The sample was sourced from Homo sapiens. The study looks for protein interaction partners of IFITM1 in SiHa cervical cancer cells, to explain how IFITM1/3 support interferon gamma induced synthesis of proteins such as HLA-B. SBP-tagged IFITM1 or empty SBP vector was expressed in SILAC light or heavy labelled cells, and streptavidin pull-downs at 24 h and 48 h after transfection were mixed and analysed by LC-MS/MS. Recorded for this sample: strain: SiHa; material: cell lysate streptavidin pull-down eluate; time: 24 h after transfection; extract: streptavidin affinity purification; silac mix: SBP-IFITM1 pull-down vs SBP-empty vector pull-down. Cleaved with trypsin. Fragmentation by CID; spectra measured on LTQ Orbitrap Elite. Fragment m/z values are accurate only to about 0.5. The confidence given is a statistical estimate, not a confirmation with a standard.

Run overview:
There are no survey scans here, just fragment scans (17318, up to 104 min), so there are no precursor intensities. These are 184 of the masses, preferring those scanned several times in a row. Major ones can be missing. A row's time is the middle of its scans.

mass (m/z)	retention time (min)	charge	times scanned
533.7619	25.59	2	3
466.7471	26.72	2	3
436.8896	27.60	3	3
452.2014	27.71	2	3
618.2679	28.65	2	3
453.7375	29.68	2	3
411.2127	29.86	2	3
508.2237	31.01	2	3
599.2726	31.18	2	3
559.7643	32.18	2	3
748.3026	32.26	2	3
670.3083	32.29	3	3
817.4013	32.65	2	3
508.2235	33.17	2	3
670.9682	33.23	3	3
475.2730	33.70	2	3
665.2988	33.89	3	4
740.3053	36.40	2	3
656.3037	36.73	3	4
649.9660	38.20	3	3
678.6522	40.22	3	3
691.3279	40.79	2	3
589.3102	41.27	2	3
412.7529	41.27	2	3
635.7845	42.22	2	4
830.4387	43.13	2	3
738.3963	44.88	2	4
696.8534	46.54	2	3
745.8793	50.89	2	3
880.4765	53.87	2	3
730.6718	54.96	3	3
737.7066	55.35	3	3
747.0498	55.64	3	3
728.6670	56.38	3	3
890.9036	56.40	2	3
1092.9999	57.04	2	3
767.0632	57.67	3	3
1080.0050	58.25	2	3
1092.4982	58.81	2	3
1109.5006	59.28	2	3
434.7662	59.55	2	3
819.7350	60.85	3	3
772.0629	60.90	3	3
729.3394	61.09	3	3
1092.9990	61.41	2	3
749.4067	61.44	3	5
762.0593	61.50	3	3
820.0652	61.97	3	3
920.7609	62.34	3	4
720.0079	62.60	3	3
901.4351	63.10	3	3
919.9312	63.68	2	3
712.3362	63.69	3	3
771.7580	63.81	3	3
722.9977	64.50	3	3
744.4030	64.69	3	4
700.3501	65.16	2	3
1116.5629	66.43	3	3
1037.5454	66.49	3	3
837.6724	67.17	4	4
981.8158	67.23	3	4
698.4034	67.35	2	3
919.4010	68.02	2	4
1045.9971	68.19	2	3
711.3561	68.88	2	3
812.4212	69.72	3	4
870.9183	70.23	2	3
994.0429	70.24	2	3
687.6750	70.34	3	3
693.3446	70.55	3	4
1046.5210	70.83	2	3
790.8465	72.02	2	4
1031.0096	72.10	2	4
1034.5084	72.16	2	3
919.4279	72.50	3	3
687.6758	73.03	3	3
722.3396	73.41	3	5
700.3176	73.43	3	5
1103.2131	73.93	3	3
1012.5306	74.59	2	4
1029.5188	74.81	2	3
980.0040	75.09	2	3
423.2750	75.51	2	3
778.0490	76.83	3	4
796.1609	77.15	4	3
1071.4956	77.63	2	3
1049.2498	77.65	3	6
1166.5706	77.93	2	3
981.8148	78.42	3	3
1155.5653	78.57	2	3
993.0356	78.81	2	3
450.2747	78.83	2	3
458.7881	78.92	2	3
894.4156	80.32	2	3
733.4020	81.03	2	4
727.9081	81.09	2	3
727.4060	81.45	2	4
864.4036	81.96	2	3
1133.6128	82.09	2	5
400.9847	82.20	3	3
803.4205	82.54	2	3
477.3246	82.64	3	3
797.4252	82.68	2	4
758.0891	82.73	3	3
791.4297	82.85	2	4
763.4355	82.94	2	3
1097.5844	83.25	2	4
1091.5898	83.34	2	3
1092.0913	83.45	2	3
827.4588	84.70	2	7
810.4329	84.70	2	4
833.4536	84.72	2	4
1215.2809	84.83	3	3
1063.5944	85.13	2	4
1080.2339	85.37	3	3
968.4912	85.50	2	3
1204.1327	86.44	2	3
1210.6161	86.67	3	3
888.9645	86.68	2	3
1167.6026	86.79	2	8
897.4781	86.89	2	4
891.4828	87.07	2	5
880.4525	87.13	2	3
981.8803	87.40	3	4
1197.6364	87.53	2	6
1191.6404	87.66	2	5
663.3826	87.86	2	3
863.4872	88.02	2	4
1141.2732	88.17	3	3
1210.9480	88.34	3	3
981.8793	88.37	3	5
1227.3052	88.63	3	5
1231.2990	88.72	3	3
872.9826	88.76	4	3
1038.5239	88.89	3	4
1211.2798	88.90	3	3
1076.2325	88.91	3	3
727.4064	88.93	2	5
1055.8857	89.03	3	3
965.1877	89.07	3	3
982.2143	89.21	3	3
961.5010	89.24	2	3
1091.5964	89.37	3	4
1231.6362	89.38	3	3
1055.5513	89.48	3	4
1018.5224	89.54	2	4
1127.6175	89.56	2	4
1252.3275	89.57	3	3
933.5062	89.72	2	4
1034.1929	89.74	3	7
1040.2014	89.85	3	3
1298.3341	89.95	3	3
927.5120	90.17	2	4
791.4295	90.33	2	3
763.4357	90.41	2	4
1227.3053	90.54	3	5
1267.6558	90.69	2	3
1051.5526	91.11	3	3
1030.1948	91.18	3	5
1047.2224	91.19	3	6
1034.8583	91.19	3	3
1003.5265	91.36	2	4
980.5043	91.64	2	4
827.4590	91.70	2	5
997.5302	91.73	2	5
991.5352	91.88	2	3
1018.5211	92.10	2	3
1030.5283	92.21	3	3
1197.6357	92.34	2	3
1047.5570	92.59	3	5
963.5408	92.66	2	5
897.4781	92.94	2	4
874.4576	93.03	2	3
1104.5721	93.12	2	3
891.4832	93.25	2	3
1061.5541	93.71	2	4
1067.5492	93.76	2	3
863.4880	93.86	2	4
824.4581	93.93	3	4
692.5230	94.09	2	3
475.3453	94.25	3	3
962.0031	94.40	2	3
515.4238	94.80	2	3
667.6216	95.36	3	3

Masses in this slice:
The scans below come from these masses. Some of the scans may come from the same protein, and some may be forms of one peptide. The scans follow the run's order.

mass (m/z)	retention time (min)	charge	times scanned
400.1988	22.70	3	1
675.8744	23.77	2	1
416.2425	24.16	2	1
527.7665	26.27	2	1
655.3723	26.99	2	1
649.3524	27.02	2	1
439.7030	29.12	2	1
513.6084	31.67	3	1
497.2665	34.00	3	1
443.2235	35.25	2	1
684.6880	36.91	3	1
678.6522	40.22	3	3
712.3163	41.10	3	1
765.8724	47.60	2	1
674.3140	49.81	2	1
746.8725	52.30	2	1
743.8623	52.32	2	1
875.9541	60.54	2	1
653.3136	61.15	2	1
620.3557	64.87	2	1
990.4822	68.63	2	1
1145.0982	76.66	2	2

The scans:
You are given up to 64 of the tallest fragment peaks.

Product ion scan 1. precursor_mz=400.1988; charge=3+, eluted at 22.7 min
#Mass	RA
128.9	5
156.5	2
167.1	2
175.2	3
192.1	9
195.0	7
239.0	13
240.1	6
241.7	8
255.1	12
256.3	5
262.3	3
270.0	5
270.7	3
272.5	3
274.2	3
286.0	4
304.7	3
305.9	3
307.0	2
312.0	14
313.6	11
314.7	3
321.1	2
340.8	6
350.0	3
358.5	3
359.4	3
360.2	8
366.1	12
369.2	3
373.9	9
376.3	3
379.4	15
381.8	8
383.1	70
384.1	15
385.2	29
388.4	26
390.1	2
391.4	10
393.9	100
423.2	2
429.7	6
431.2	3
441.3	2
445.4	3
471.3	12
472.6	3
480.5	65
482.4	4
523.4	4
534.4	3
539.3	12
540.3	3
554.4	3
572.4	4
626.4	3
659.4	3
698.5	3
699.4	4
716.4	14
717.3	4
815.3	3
Interpretation: THTTMSGVAHR at M+1 (confidence 90%); GTPEPEEAGRR (confidence 5%)
Another sequence also explains some of the peaks.
Protein: Propionyl-CoA carboxylase beta chain, mitochondrial (PCCB, P05166)
Peaks accounted for, assuming the first: 312.0 y2+; 383.1 y3+; 192.1 y3++; 539.3 y5+; 626.4 y6+; 313.6 y6++; 379.4 y7++; 429.7 y8++; 480.5 y9++; 239.0 b2+; 441.3 b4+; 716.4 b7+; 815.3 b8+; 471.3 y9-H2O++; 366.1 y3-NH3+ or y10+++; 393.9 precursor-H2O+++; 384.1 y3+ iso1; 540.3 y5+ iso1; 717.3 b7+ iso1

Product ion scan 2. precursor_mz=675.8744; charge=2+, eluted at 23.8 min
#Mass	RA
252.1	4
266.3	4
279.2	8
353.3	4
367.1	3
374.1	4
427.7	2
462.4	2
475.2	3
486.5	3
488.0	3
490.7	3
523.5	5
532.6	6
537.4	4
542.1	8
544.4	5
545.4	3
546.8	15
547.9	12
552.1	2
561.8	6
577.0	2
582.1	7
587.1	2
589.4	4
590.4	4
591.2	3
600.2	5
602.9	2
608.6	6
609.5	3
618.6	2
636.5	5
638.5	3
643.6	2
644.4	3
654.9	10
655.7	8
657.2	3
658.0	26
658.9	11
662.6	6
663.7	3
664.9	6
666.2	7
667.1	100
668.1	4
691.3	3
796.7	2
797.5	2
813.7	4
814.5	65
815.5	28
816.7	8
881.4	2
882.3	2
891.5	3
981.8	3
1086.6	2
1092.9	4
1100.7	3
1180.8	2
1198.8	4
Interpretation: EESGK(+6)PGAHVTVK(+6) (confidence 99%)
Protein: Heterogeneous nuclear ribonucleoproteins A2/B1 (HNRNPA2B1, P22626)
Peaks accounted for: 252.1 y2+; 353.3 y3+; 589.4 y5+; 814.5 y8+; 546.8 y11++; 537.4 b5+; 691.3 b7+; 881.4 b9-H2O+; 882.3 b9-NH3+; 667.1 precursor-H2O++; 815.5 y8+ iso1

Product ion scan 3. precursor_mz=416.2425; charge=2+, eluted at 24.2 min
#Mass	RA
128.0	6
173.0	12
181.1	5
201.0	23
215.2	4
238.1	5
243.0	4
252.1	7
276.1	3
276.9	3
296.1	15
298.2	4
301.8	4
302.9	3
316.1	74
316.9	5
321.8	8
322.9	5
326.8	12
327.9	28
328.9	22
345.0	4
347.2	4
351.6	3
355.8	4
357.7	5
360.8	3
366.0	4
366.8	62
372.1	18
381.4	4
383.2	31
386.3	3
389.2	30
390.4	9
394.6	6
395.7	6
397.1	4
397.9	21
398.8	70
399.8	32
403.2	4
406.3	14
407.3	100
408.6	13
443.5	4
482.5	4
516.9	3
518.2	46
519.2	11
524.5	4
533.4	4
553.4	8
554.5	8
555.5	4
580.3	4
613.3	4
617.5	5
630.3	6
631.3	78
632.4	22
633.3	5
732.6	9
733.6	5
Interpretation: VTIEHAR(+6) (confidence 99%)
Protein: Serine/arginine-rich splicing factor 5 (SRSF5, Q13243)
Peaks accounted for: 181.1 y1+; 252.1 y2+; 389.2 y3+; 518.2 y4+; 631.3 y5+; 316.1 y5++; 732.6 y6+; 366.8 y6++; 201.0 b2+; 580.3 b5+; 613.3 y5-H2O+; 296.1 b3-H2O+; 173.0 a2+; 407.3 precursor-H2O++; 390.4 y3+ iso1; 519.2 y4+ iso1; 632.4 y5+ iso1; 733.6 y6+ iso1

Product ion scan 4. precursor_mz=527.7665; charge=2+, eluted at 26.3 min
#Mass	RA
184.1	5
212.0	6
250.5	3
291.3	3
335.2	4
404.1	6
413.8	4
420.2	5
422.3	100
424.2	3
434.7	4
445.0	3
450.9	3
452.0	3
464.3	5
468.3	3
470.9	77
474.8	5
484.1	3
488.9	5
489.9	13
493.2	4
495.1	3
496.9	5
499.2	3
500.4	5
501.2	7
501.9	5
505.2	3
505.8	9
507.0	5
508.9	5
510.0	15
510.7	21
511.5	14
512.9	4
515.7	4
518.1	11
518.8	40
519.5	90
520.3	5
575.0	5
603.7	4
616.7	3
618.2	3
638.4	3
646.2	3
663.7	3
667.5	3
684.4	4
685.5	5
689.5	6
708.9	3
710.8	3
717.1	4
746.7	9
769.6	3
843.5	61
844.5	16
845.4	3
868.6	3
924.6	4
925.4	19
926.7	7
Interpretation: NPPGASTYNK(+6) (confidence 98%)
Protein: Heterogeneous nuclear ribonucleoprotein U-like protein 1 (HNRNPUL1, Q9BUJ2)
Peaks accounted for: 689.5 y6+; 746.7 y7+; 843.5 y8+; 422.3 y8++; 470.9 y9++; 291.3 b3-H2O+; 420.2 b5-NH3+; 184.1 a2+; 518.8 precursor-H2O++; 844.5 y8+ iso1

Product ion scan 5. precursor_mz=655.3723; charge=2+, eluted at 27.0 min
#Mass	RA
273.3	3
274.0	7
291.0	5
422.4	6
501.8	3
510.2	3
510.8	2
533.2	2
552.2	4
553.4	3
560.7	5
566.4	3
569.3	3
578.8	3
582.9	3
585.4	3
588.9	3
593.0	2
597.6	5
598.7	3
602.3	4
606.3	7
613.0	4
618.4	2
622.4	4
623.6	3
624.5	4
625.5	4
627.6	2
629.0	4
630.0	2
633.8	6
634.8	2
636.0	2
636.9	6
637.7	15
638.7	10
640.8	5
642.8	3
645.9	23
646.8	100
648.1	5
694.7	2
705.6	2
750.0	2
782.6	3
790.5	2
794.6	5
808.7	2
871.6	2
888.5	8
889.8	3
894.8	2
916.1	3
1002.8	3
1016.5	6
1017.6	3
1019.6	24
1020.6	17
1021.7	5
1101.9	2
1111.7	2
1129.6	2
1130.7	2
Interpretation: QR(+6)PQATAEQIR(+6) (confidence 99%)
Protein: Ubiquitin-associated protein 2-like (UBAP2L, Q14157)
Peaks accounted for: 422.4 y3+; 622.4 y5+; 1019.6 y9+; 888.5 b8+; 1016.5 b9+; 1129.6 b10+; 273.3 b2-H2O+; 569.3 b5-H2O+; 1111.7 b10-H2O+; 646.8 precursor-H2O++; 1017.6 b9+ iso1; 1020.6 y9+ iso1

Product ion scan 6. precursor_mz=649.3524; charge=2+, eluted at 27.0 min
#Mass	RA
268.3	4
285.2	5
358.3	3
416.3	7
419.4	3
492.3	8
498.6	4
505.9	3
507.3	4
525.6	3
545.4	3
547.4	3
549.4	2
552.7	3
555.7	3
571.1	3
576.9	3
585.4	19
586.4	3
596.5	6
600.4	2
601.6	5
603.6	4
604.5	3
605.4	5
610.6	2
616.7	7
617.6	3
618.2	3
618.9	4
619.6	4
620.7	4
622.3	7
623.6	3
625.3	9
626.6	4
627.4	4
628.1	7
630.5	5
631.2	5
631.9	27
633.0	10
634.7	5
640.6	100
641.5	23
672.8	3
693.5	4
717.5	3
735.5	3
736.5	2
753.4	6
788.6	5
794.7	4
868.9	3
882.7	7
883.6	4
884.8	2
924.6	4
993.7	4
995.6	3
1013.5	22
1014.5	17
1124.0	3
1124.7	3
Interpretation: QRPQATAEQIR (confidence 99%)
Protein: Ubiquitin-associated protein 2-like (UBAP2L, Q14157)
Peaks accounted for: 416.3 y3+; 545.4 y4+; 717.5 y6+; 788.6 y7+; 1013.5 y9+; 585.4 y10++; 285.2 b2+; 753.4 b7+; 882.7 b8+; 995.6 y9-H2O+; 268.3 b2-NH3+; 492.3 b4-H2O+; 735.5 b7-H2O+; 640.6 precursor-H2O++; 883.6 b8+ iso1; 1014.5 y9+ iso1

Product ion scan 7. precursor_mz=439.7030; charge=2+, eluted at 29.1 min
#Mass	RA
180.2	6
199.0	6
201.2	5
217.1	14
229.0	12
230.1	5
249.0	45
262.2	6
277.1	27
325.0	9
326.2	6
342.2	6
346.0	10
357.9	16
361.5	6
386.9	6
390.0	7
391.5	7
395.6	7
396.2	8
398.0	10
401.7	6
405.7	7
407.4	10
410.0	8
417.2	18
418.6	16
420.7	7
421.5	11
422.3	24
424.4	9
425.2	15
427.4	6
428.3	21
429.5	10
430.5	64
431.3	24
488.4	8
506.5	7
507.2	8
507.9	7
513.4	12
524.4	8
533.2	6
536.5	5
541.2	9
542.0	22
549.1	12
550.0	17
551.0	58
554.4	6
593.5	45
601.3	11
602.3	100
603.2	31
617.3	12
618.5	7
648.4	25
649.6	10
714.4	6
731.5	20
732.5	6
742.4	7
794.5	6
Interpretation: FENYGDK(+6) (confidence 90%)
Protein: Heterogeneous nuclear ribonucleoprotein U-like protein 1 (HNRNPUL1, Q9BUJ2)
Peaks accounted for: 325.0 y3+; 488.4 y4+; 602.3 y5+; 731.5 y6+; 277.1 b2+; 714.4 y6-NH3+; 249.0 a2+; 430.5 precursor-H2O++; 603.2 y5+ iso1; 732.5 y6+ iso1

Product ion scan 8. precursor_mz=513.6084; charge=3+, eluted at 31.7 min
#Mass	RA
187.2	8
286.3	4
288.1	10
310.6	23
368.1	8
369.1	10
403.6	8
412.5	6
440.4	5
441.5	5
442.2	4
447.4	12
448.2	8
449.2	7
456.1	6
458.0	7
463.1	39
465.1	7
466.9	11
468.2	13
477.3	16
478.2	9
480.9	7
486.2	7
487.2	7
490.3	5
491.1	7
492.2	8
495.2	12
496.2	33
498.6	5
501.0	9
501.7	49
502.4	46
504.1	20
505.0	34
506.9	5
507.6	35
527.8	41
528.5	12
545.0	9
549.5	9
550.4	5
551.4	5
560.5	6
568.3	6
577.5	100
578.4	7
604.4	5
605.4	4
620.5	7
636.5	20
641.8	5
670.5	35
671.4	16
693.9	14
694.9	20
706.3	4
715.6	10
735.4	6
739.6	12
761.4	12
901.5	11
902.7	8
Interpretation: QAGEVTFADAHR(+6)PK(+6) (confidence 99%)
Protein: Serine/arginine-rich splicing factor 5 (SRSF5, Q13243)
Peaks accounted for: 412.5 y3+; 549.5 y4+; 620.5 y5+; 310.6 y5++; 735.4 y6+; 403.6 y7++; 477.3 y8++; 527.8 y9++; 577.5 y10++; 641.8 y11++; 670.5 y12++; 447.4 y12+++; 693.9 b13++; 463.1 b13+++; 369.1 b4-NH3+; 901.5 b9-H2O+; 636.5 b12-H2O++; 368.1 b4-H2O+ or y6++; 507.6 precursor-H2O+++; 902.7 b9-H2O+ iso1

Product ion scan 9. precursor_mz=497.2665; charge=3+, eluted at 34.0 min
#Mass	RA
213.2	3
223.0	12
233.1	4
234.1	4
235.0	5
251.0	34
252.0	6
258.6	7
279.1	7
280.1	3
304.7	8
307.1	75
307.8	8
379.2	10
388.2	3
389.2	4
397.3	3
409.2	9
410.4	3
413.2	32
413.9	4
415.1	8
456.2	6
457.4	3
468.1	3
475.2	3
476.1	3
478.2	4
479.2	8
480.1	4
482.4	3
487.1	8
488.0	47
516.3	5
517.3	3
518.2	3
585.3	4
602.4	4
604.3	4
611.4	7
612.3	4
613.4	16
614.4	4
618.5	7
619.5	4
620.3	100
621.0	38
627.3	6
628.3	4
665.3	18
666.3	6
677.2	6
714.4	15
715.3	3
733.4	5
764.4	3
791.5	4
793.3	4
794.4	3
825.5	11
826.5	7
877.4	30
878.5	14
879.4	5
Interpretation: HLPSTEPDPHVVR(+6) (confidence 99%)
Protein: Heterogeneous nuclear ribonucleoprotein U-like protein 1 (HNRNPUL1, Q9BUJ2)
Peaks accounted for: 379.2 y3+; 516.3 y4+; 613.4 y5+; 307.1 y5++; 825.5 y7+; 413.2 y7++; 620.3 y11++; 251.0 b2+; 665.3 b6+; 877.4 b8+; 488.0 b9++; 233.1 b2-H2O+; 614.4 y5+ iso1; 666.3 b6+ iso1; 826.5 y7+ iso1; 878.5 b8+ iso1

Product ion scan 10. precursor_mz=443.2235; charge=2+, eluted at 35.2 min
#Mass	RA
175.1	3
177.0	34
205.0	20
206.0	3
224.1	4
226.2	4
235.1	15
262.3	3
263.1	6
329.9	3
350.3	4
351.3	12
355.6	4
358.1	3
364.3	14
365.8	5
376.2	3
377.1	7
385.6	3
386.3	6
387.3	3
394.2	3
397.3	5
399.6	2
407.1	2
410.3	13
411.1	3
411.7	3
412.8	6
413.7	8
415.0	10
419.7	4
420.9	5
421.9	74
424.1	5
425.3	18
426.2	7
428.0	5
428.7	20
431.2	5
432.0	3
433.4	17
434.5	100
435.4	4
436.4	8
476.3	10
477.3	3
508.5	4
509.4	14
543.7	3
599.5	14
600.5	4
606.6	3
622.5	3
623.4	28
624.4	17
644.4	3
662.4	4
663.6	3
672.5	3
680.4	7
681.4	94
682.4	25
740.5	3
Interpretation: GFGDVGEAK(+6) (confidence 99%)
Protein: Ubiquitin-associated protein 2-like (UBAP2L, Q14157)
Peaks accounted for: 224.1 y2+; 410.3 y4+; 509.4 y5+; 624.4 y6+; 681.4 y7+; 415.0 y8++; 205.0 b2+; 262.3 b3+; 377.1 b4+; 476.3 b5+; 662.4 b7+; 644.4 b7-H2O+; 177.0 a2+; 434.5 precursor-H2O++; 477.3 b5+ iso1; 682.4 y7+ iso1

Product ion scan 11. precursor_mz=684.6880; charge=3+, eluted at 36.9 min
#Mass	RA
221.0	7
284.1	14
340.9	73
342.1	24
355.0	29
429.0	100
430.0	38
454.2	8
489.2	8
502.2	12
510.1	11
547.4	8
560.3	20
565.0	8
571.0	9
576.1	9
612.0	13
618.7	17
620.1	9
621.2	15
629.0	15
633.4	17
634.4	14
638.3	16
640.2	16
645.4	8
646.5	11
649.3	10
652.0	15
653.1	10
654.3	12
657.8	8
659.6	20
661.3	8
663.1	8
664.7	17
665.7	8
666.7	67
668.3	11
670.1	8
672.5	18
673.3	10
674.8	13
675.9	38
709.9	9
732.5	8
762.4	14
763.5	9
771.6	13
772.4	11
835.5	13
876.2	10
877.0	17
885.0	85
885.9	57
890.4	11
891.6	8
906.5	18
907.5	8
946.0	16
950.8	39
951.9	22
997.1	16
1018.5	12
Interpretation: R(+6)PLEMEQQQAYR(+6)PEMK(+6) (confidence 99%)
Protein: Heterogeneous nuclear ribonucleoprotein U-like protein 1 (HNRNPUL1, Q9BUJ2)
Peaks accounted for: 284.1 y2+; 672.5 y5+; 835.5 y6+; 906.5 y7+; 454.2 y7++; 502.2 b4+; 633.4 b5+; 762.4 b6+; 890.4 b7+; 1018.5 b8+; 547.4 b13+++; 885.0 b14++; 950.8 b15++; 565.0 b9-H2O++; 510.1 y4+ or b8++; 891.6 b7+ iso1; 907.5 y7+ iso1

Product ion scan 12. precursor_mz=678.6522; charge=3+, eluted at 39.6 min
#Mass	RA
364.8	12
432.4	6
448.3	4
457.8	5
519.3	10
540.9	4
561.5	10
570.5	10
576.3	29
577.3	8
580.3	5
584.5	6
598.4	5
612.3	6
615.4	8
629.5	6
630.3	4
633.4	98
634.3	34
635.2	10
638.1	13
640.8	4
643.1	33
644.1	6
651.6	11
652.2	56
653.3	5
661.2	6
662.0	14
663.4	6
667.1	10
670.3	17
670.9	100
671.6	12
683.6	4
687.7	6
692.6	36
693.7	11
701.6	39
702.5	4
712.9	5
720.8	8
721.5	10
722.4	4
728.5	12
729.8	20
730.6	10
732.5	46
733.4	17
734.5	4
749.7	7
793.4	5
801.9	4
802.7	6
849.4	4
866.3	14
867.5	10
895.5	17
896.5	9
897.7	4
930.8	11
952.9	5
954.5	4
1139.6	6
Interpretation: none found

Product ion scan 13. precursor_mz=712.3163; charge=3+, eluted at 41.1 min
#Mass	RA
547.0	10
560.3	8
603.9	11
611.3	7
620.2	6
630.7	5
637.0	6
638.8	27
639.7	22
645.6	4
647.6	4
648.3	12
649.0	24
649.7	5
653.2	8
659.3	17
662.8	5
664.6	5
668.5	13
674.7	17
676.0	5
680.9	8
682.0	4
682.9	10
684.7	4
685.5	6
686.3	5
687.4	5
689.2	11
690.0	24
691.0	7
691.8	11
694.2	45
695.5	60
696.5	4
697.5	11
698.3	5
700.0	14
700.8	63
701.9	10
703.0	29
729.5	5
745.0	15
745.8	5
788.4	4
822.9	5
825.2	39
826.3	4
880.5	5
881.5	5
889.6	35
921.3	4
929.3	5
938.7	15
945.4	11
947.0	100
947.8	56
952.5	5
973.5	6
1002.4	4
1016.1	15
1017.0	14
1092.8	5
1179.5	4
Interpretation: NQDEC(cam)VIALHDC(cam)NGDVNR(+6) (confidence 99%)
Protein: Ubiquitin-associated protein 2-like (UBAP2L, Q14157)
Peaks accounted for: 547.0 y9++; 638.8 y11++; 695.5 y12++; 745.0 y13++; 825.2 y14++; 889.6 y15++; 947.0 y16++; 674.7 y17+++; 648.3 b11++

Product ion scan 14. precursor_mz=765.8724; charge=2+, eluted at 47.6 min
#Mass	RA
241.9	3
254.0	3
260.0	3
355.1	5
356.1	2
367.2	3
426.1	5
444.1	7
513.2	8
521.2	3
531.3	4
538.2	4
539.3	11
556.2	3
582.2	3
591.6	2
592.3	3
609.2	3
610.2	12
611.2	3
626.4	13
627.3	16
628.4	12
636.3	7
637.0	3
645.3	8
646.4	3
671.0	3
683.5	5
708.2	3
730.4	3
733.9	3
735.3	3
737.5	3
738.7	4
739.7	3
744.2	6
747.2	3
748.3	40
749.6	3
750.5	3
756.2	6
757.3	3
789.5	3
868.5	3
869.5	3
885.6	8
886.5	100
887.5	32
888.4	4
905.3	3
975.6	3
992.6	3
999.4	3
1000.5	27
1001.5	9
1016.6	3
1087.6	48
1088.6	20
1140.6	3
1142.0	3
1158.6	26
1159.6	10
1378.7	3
Interpretation: DGSLASNPYSGDLTK(+6) (confidence 99%)
Protein: Ubiquitin-associated protein 2-like (UBAP2L, Q14157)
Peaks accounted for: 367.2 y3+; 539.3 y5+; 626.4 y6+; 789.5 y7+; 886.5 y8+; 1000.5 y9+; 1087.6 y10+; 1158.6 y11+; 260.0 b3+; 531.3 b6+; 645.3 b7+; 905.3 b9+; 1378.7 b14+; 868.5 y8-H2O+; 1140.6 y11-H2O+; 513.2 b6-H2O+; 627.3 b7-H2O+; 646.4 b7+ iso1; 887.5 y8+ iso1; 1001.5 y9+ iso1; 1088.6 y10+ iso1; 1159.6 y11+ iso1

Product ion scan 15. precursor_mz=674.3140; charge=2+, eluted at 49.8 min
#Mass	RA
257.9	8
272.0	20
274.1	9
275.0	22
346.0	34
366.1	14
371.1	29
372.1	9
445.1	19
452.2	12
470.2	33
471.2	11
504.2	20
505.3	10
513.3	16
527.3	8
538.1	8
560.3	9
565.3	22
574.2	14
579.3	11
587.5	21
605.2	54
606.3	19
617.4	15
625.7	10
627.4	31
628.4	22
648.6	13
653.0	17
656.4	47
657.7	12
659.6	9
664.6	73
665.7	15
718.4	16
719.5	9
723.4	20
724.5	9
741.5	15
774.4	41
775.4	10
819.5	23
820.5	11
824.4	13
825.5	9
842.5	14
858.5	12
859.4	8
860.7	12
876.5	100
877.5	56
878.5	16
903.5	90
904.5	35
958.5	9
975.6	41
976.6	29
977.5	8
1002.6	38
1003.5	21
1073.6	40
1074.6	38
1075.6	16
Interpretation: NC(cam)AVEFNFGQR(+6) (confidence 99%)
Protein: Heterogeneous nuclear ribonucleoprotein U-like protein 1 (HNRNPUL1, Q9BUJ2)
Peaks accounted for: 366.1 y3+; 513.3 y4+; 627.4 y5+; 774.4 y6+; 903.5 y7+; 452.2 y7++; 1002.6 y8+; 1073.6 y9+; 617.4 y10++; 275.0 b2+; 346.0 b3+; 445.1 b4+; 574.2 b5+; 775.4 y6+ iso1; 904.5 y7+ iso1; 1003.5 y8+ iso1

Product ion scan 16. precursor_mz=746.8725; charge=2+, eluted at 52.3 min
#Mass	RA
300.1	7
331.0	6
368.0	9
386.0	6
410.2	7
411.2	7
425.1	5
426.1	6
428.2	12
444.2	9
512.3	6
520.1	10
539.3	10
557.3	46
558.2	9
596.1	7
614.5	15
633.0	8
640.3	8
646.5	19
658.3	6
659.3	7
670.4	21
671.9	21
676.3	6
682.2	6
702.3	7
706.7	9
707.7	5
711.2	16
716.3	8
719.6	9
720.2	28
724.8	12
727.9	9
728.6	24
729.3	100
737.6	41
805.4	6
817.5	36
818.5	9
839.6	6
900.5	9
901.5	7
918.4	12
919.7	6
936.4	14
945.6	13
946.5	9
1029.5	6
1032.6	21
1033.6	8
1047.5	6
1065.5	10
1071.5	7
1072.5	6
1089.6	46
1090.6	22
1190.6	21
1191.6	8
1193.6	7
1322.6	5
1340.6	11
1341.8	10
Interpretation: GGSTTGSQFLEQFK(+6) (confidence 99%)
Protein: Ubiquitin-associated protein 2-like (UBAP2L, Q14157)
Peaks accounted for: 300.1 y2+; 428.2 y3+; 557.3 y4+; 670.4 y5+; 817.5 y6+; 945.6 y7+; 1032.6 y8+; 1089.6 y9+; 1190.6 y10+; 646.5 y11++; 676.3 b8+; 936.4 b10+; 1065.5 b11+; 1193.6 b12+; 1340.6 b13+; 410.2 y3-H2O+; 539.3 y4-H2O+; 1071.5 y9-H2O+; 444.2 b6-NH3+; 658.3 b8-H2O+; 659.3 b8-NH3+; 805.4 b9-H2O+; 918.4 b10-H2O+; 1047.5 b11-H2O+; 1322.6 b13-H2O+; 737.6 precursor-H2O++; 558.2 y4+ iso1; 818.5 y6+ iso1; 946.5 y7+ iso1; 1033.6 y8+ iso1; 1090.6 y9+ iso1; 1191.6 y10+ iso1; 1341.8 b13+ iso1

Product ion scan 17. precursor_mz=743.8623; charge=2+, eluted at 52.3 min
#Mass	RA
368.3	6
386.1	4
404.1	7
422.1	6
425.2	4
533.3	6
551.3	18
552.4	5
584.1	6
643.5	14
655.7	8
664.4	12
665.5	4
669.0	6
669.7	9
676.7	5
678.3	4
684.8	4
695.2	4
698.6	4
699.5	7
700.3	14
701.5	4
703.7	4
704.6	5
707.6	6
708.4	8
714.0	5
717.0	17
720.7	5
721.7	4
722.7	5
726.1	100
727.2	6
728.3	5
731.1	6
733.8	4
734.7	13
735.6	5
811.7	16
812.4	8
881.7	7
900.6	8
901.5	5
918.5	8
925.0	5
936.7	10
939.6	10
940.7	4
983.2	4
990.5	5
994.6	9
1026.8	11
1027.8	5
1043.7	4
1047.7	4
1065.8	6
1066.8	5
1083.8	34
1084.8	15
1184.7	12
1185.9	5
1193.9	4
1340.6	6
Relative to scan 16, this peptide measures about 6.02 Da lighter. The peaks in common include scan 16's b10+, b12+ and b13+. Shifted by that mass: that scan's y4+ to 551.3, y5+ to 664.4, y6+ to 811.7, y7+ to 939.6, y8+ to 1026.8.
Interpretation: GGSTTGSQFLEQFK (confidence 99%)
Protein: Ubiquitin-associated protein 2-like (UBAP2L, Q14157)
Peaks accounted for: 551.3 y4+; 664.4 y5+; 811.7 y6+; 939.6 y7+; 1026.8 y8+; 1083.8 y9+; 1184.7 y10+; 643.5 y11++; 936.7 b10+; 1193.9 b12+; 1340.6 b13+; 918.5 b10-H2O+; 1047.7 b11-H2O+; 552.4 y4+ iso1; 665.5 y5+ iso1; 940.7 y7+ iso1; 1027.8 y8+ iso1; 1084.8 y9+ iso1; 1185.9 y10+ iso1

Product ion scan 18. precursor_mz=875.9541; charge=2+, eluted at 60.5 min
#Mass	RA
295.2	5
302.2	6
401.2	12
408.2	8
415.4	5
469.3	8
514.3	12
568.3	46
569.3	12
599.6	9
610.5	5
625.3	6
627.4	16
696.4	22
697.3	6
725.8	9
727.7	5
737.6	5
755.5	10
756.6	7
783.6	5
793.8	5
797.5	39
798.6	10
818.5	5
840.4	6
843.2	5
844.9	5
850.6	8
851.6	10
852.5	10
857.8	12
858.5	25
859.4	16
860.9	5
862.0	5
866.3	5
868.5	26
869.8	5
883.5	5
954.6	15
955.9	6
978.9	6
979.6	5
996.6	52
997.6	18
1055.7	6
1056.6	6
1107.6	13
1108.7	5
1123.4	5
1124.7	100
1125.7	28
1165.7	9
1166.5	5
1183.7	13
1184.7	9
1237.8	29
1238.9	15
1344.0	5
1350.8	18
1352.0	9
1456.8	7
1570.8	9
Interpretation: WDVLIQQATQC(cam)LNR(+6) (confidence 99%)
Protein: Heterogeneous nuclear ribonucleoprotein U-like protein 1 (HNRNPUL1, Q9BUJ2)
Peaks accounted for: 295.2 y2+; 568.3 y4+; 696.4 y5+; 797.5 y6+; 868.5 y7+; 996.6 y8+; 1124.7 y9+; 1237.8 y10+; 1350.8 y11+; 725.8 y12++; 302.2 b2+; 401.2 b3+; 514.3 b4+; 627.4 b5+; 755.5 b6+; 883.5 b7+; 954.6 b8+; 1055.7 b9+; 1183.7 b10+; 1456.8 b12+; 1570.8 b13+; 850.6 y7-H2O+; 1107.6 y9-NH3+; 737.6 b6-H2O+; 1165.7 b10-H2O+; 599.6 a5+; 569.3 y4+ iso1; 697.3 y5+ iso1; 798.6 y6+ iso1; 997.6 y8+ iso1; 1108.7 y9-NH3+ iso1; 1125.7 y9+ iso1; 1166.5 b10-H2O+ iso1; 1184.7 b10+ iso1; 1238.9 y10+ iso1; 1352.0 y11+ iso1

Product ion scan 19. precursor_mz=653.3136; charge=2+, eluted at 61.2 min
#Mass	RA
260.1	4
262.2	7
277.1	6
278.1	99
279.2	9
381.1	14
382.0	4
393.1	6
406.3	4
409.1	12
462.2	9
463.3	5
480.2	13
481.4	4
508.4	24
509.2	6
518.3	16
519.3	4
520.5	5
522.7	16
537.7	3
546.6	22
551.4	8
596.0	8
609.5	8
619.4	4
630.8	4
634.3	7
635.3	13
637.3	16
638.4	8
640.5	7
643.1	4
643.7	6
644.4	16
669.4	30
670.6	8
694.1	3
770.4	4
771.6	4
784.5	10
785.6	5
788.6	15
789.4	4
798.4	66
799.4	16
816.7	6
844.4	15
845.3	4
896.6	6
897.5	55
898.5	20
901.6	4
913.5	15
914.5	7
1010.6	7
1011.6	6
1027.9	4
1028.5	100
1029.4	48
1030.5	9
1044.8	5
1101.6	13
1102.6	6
Interpretation: GFGFVEFEDPR(+6) (confidence 99%)
Protein: Serine/arginine-rich splicing factor 5 (SRSF5, Q13243)
Peaks accounted for: 278.1 y2+; 393.1 y3+; 669.4 y5+; 798.4 y6+; 897.5 y7+; 522.7 y8++; 1101.6 y9+; 551.4 y9++; 262.2 b3+; 409.1 b4+; 508.4 b5+; 637.3 b6+; 784.5 b7+; 913.5 b8+; 1028.5 b9+; 260.1 y2-H2O+; 619.4 b6-H2O+; 381.1 a4+; 644.4 precursor-H2O++; 509.2 b5+ iso1; 638.4 b6+ iso1; 670.6 y5+ iso1; 785.6 b7+ iso1; 799.4 y6+ iso1; 898.5 y7+ iso1; 914.5 b8+ iso1; 1029.4 b9+ iso1; 1102.6 y9+ iso1

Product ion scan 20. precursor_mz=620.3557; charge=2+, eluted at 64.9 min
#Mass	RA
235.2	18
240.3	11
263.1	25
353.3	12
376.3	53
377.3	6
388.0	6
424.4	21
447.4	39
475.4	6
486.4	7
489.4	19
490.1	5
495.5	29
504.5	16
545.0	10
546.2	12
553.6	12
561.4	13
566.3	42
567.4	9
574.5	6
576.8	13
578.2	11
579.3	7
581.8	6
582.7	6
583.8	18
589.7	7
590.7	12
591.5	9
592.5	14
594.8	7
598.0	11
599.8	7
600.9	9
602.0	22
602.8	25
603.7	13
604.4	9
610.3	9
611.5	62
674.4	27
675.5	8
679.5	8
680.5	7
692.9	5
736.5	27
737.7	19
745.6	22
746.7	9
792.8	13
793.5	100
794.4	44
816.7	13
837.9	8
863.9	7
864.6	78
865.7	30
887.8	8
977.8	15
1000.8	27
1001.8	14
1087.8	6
Interpretation: DFLAGGIAAAISK(+6) (confidence 99%)
Protein: ADP/ATP translocase 3 (SLC25A6, P12236)
Peaks accounted for: 240.3 y2+; 353.3 y3+; 424.4 y4+; 495.5 y5+; 566.3 y6+; 679.5 y7+; 736.5 y8+; 793.5 y9+; 864.6 y10+; 977.8 y11+; 489.4 y11++; 263.1 b2+; 376.3 b3+; 447.4 b4+; 504.5 b5+; 561.4 b6+; 674.4 b7+; 745.6 b8+; 816.7 b9+; 1000.8 b11+; 1087.8 b12+; 486.4 b5-H2O+; 235.2 a2+; 611.5 precursor-H2O++; 377.3 b3+ iso1; 567.4 y6+ iso1; 675.5 b7+ iso1; 746.7 b8+ iso1; 794.4 y9+ iso1; 865.7 y10+ iso1; 1001.8 b11+ iso1

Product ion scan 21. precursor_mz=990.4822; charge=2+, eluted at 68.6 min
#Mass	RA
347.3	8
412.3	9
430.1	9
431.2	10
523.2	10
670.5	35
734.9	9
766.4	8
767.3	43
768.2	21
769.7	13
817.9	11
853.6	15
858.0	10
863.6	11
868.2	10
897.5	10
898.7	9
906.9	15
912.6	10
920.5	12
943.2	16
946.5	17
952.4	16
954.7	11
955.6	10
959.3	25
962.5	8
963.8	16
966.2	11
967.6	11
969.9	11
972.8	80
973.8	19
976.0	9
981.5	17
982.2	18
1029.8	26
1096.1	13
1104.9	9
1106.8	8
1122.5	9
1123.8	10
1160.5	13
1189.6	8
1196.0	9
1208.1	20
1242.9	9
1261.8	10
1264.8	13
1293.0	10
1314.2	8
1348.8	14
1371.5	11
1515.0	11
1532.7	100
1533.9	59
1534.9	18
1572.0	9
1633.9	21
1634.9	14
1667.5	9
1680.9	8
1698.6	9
Interpretation: QAFTPSSTMMEVFLQEK(+6) (confidence 99%)
Protein: Ubiquitin-associated protein 2-like (UBAP2L, Q14157)
Peaks accounted for: 523.2 y4+; 670.5 y5+; 769.7 y6+; 1029.8 y8+; 1160.5 y9+; 1261.8 y10+; 1348.8 y11+; 1532.7 y13+; 767.3 y13++; 1633.9 y14+; 347.3 b3+; 431.2 b4-NH3+; 1680.9 b15-H2O+; 981.5 precursor-H2O++; 1533.9 y13+ iso1; 1634.9 y14+ iso1

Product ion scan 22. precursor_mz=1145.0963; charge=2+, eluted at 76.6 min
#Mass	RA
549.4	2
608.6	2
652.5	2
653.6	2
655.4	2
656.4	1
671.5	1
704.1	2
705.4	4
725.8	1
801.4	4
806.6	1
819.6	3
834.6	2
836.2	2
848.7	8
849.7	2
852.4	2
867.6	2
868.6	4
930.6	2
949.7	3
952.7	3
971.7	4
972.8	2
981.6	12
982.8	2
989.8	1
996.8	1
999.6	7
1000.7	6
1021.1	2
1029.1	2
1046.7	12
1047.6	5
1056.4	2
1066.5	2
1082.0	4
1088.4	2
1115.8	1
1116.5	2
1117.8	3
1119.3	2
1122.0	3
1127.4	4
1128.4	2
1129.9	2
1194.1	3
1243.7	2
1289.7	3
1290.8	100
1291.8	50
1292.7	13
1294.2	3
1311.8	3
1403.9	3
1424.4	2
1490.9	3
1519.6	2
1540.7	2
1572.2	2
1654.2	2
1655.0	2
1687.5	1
Interpretation: FPLDYYSIPFPTPTTPLTGR(+6) (confidence 90%)
Protein: Ubiquitin-associated protein 2-like (UBAP2L, Q14157)
Peaks accounted for: 549.4 y5+; 848.7 y8+; 949.7 y9+; 1046.7 y10+; 1290.8 y12+; 1403.9 y13+; 1490.9 y14+; 999.6 b8+; 1243.7 b10+; 868.6 b7-H2O+; 981.6 b8-H2O+; 971.7 a8+; 849.7 y8+ iso1; 1000.7 b8+ iso1; 1047.6 y10+ iso1; 1291.8 y12+ iso1

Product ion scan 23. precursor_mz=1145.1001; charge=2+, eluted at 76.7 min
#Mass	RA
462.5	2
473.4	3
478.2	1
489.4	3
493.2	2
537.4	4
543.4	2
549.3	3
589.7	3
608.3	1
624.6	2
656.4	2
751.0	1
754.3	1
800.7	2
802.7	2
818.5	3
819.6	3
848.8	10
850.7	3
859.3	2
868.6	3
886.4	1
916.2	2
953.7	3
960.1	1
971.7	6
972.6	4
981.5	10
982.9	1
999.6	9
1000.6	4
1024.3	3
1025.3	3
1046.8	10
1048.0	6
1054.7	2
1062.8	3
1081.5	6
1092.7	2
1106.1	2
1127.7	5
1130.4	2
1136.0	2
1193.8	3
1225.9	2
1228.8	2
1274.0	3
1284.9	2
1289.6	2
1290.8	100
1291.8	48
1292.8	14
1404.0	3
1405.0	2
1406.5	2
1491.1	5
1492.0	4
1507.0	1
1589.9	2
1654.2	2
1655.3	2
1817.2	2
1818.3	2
The same precursor as scan 22 and at about the same time. The peaks in common include scan 22's b8+, y8+, y10+, y12+, y13+ and y14+.
Interpretation: FPLDYYSIPFPTPTTPLTGR(+6) (confidence 99%)
Protein: Ubiquitin-associated protein 2-like (UBAP2L, Q14157)
Peaks accounted for: 848.8 y8+; 1046.8 y10+; 1193.8 y11+; 1290.8 y12+; 1404.0 y13+; 1491.1 y14+; 1654.2 y15+; 1817.2 y16+; 473.4 b4+; 999.6 b8+; 1274.0 y12-NH3+; 1062.8 y19-H2O++; 868.6 b7-H2O+; 981.5 b8-H2O+; 1225.9 b10-H2O+; 971.7 a8+; 1000.6 b8+ iso1; 1048.0 y10+ iso1; 1291.8 y12+ iso1; 1405.0 y13+ iso1; 1492.0 y14+ iso1; 1655.3 y15+ iso1; 1818.3 y16+ iso1

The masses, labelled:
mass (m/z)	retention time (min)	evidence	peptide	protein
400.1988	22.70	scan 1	THTTMSGVAHR at M+1	PCCB
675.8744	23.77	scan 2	EESGK(+6)PGAHVTVK(+6)	HNRNPA2B1
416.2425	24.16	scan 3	VTIEHAR(+6)	SRSF5
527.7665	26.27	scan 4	NPPGASTYNK(+6)	HNRNPUL1
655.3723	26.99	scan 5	QR(+6)PQATAEQIR(+6)	UBAP2L
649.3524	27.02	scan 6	QRPQATAEQIR	UBAP2L
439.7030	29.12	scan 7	FENYGDK(+6)	HNRNPUL1
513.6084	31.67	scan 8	QAGEVTFADAHR(+6)PK(+6)	SRSF5
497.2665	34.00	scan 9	HLPSTEPDPHVVR(+6)	HNRNPUL1
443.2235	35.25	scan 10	GFGDVGEAK(+6)	UBAP2L
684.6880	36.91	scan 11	R(+6)PLEMEQQQAYR(+6)PEMK(+6)	HNRNPUL1
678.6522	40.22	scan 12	no label	-
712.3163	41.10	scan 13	NQDEC(cam)VIALHDC(cam)NGDVNR(+6)	UBAP2L
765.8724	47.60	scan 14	DGSLASNPYSGDLTK(+6)	UBAP2L
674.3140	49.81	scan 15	NC(cam)AVEFNFGQR(+6)	HNRNPUL1
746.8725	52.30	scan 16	GGSTTGSQFLEQFK(+6)	UBAP2L
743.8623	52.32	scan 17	GGSTTGSQFLEQFK	UBAP2L
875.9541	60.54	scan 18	WDVLIQQATQC(cam)LNR(+6)	HNRNPUL1
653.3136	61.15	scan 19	GFGFVEFEDPR(+6)	SRSF5
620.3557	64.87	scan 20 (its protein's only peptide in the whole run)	DFLAGGIAAAISK(+6)	SLC25A6 (rests on one peptide)
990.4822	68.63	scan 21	QAFTPSSTMMEVFLQEK(+6)	UBAP2L
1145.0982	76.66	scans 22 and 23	FPLDYYSIPFPTPTTPLTGR(+6)	UBAP2L

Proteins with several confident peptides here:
- Scans 3, 8 and 19: 3 peptides of Serine/arginine-rich splicing factor 5 (SRSF5, Q13243). These scans cover residues 38-48, 67-73 and 130-143 of its 272 residues.
- Scans 4, 7, 9, 11, 15 and 18: 6 peptides of Heterogeneous nuclear ribonucleoprotein U-like protein 1 (HNRNPUL1, Q9BUJ2). These scans cover residues 127-142, 271-283, 316-322, 376-386, 477-490 and 722-731 of its 856 residues.
- Scans 5, 6, 10, 13, 14, 16, 17, 21, 22 and 23: 7 peptides of Ubiquitin-associated protein 2-like (UBAP2L, Q14157). These scans cover residues 27-37, 64-81, 345-367, 422-438 and 830-864 of its 1087 residues.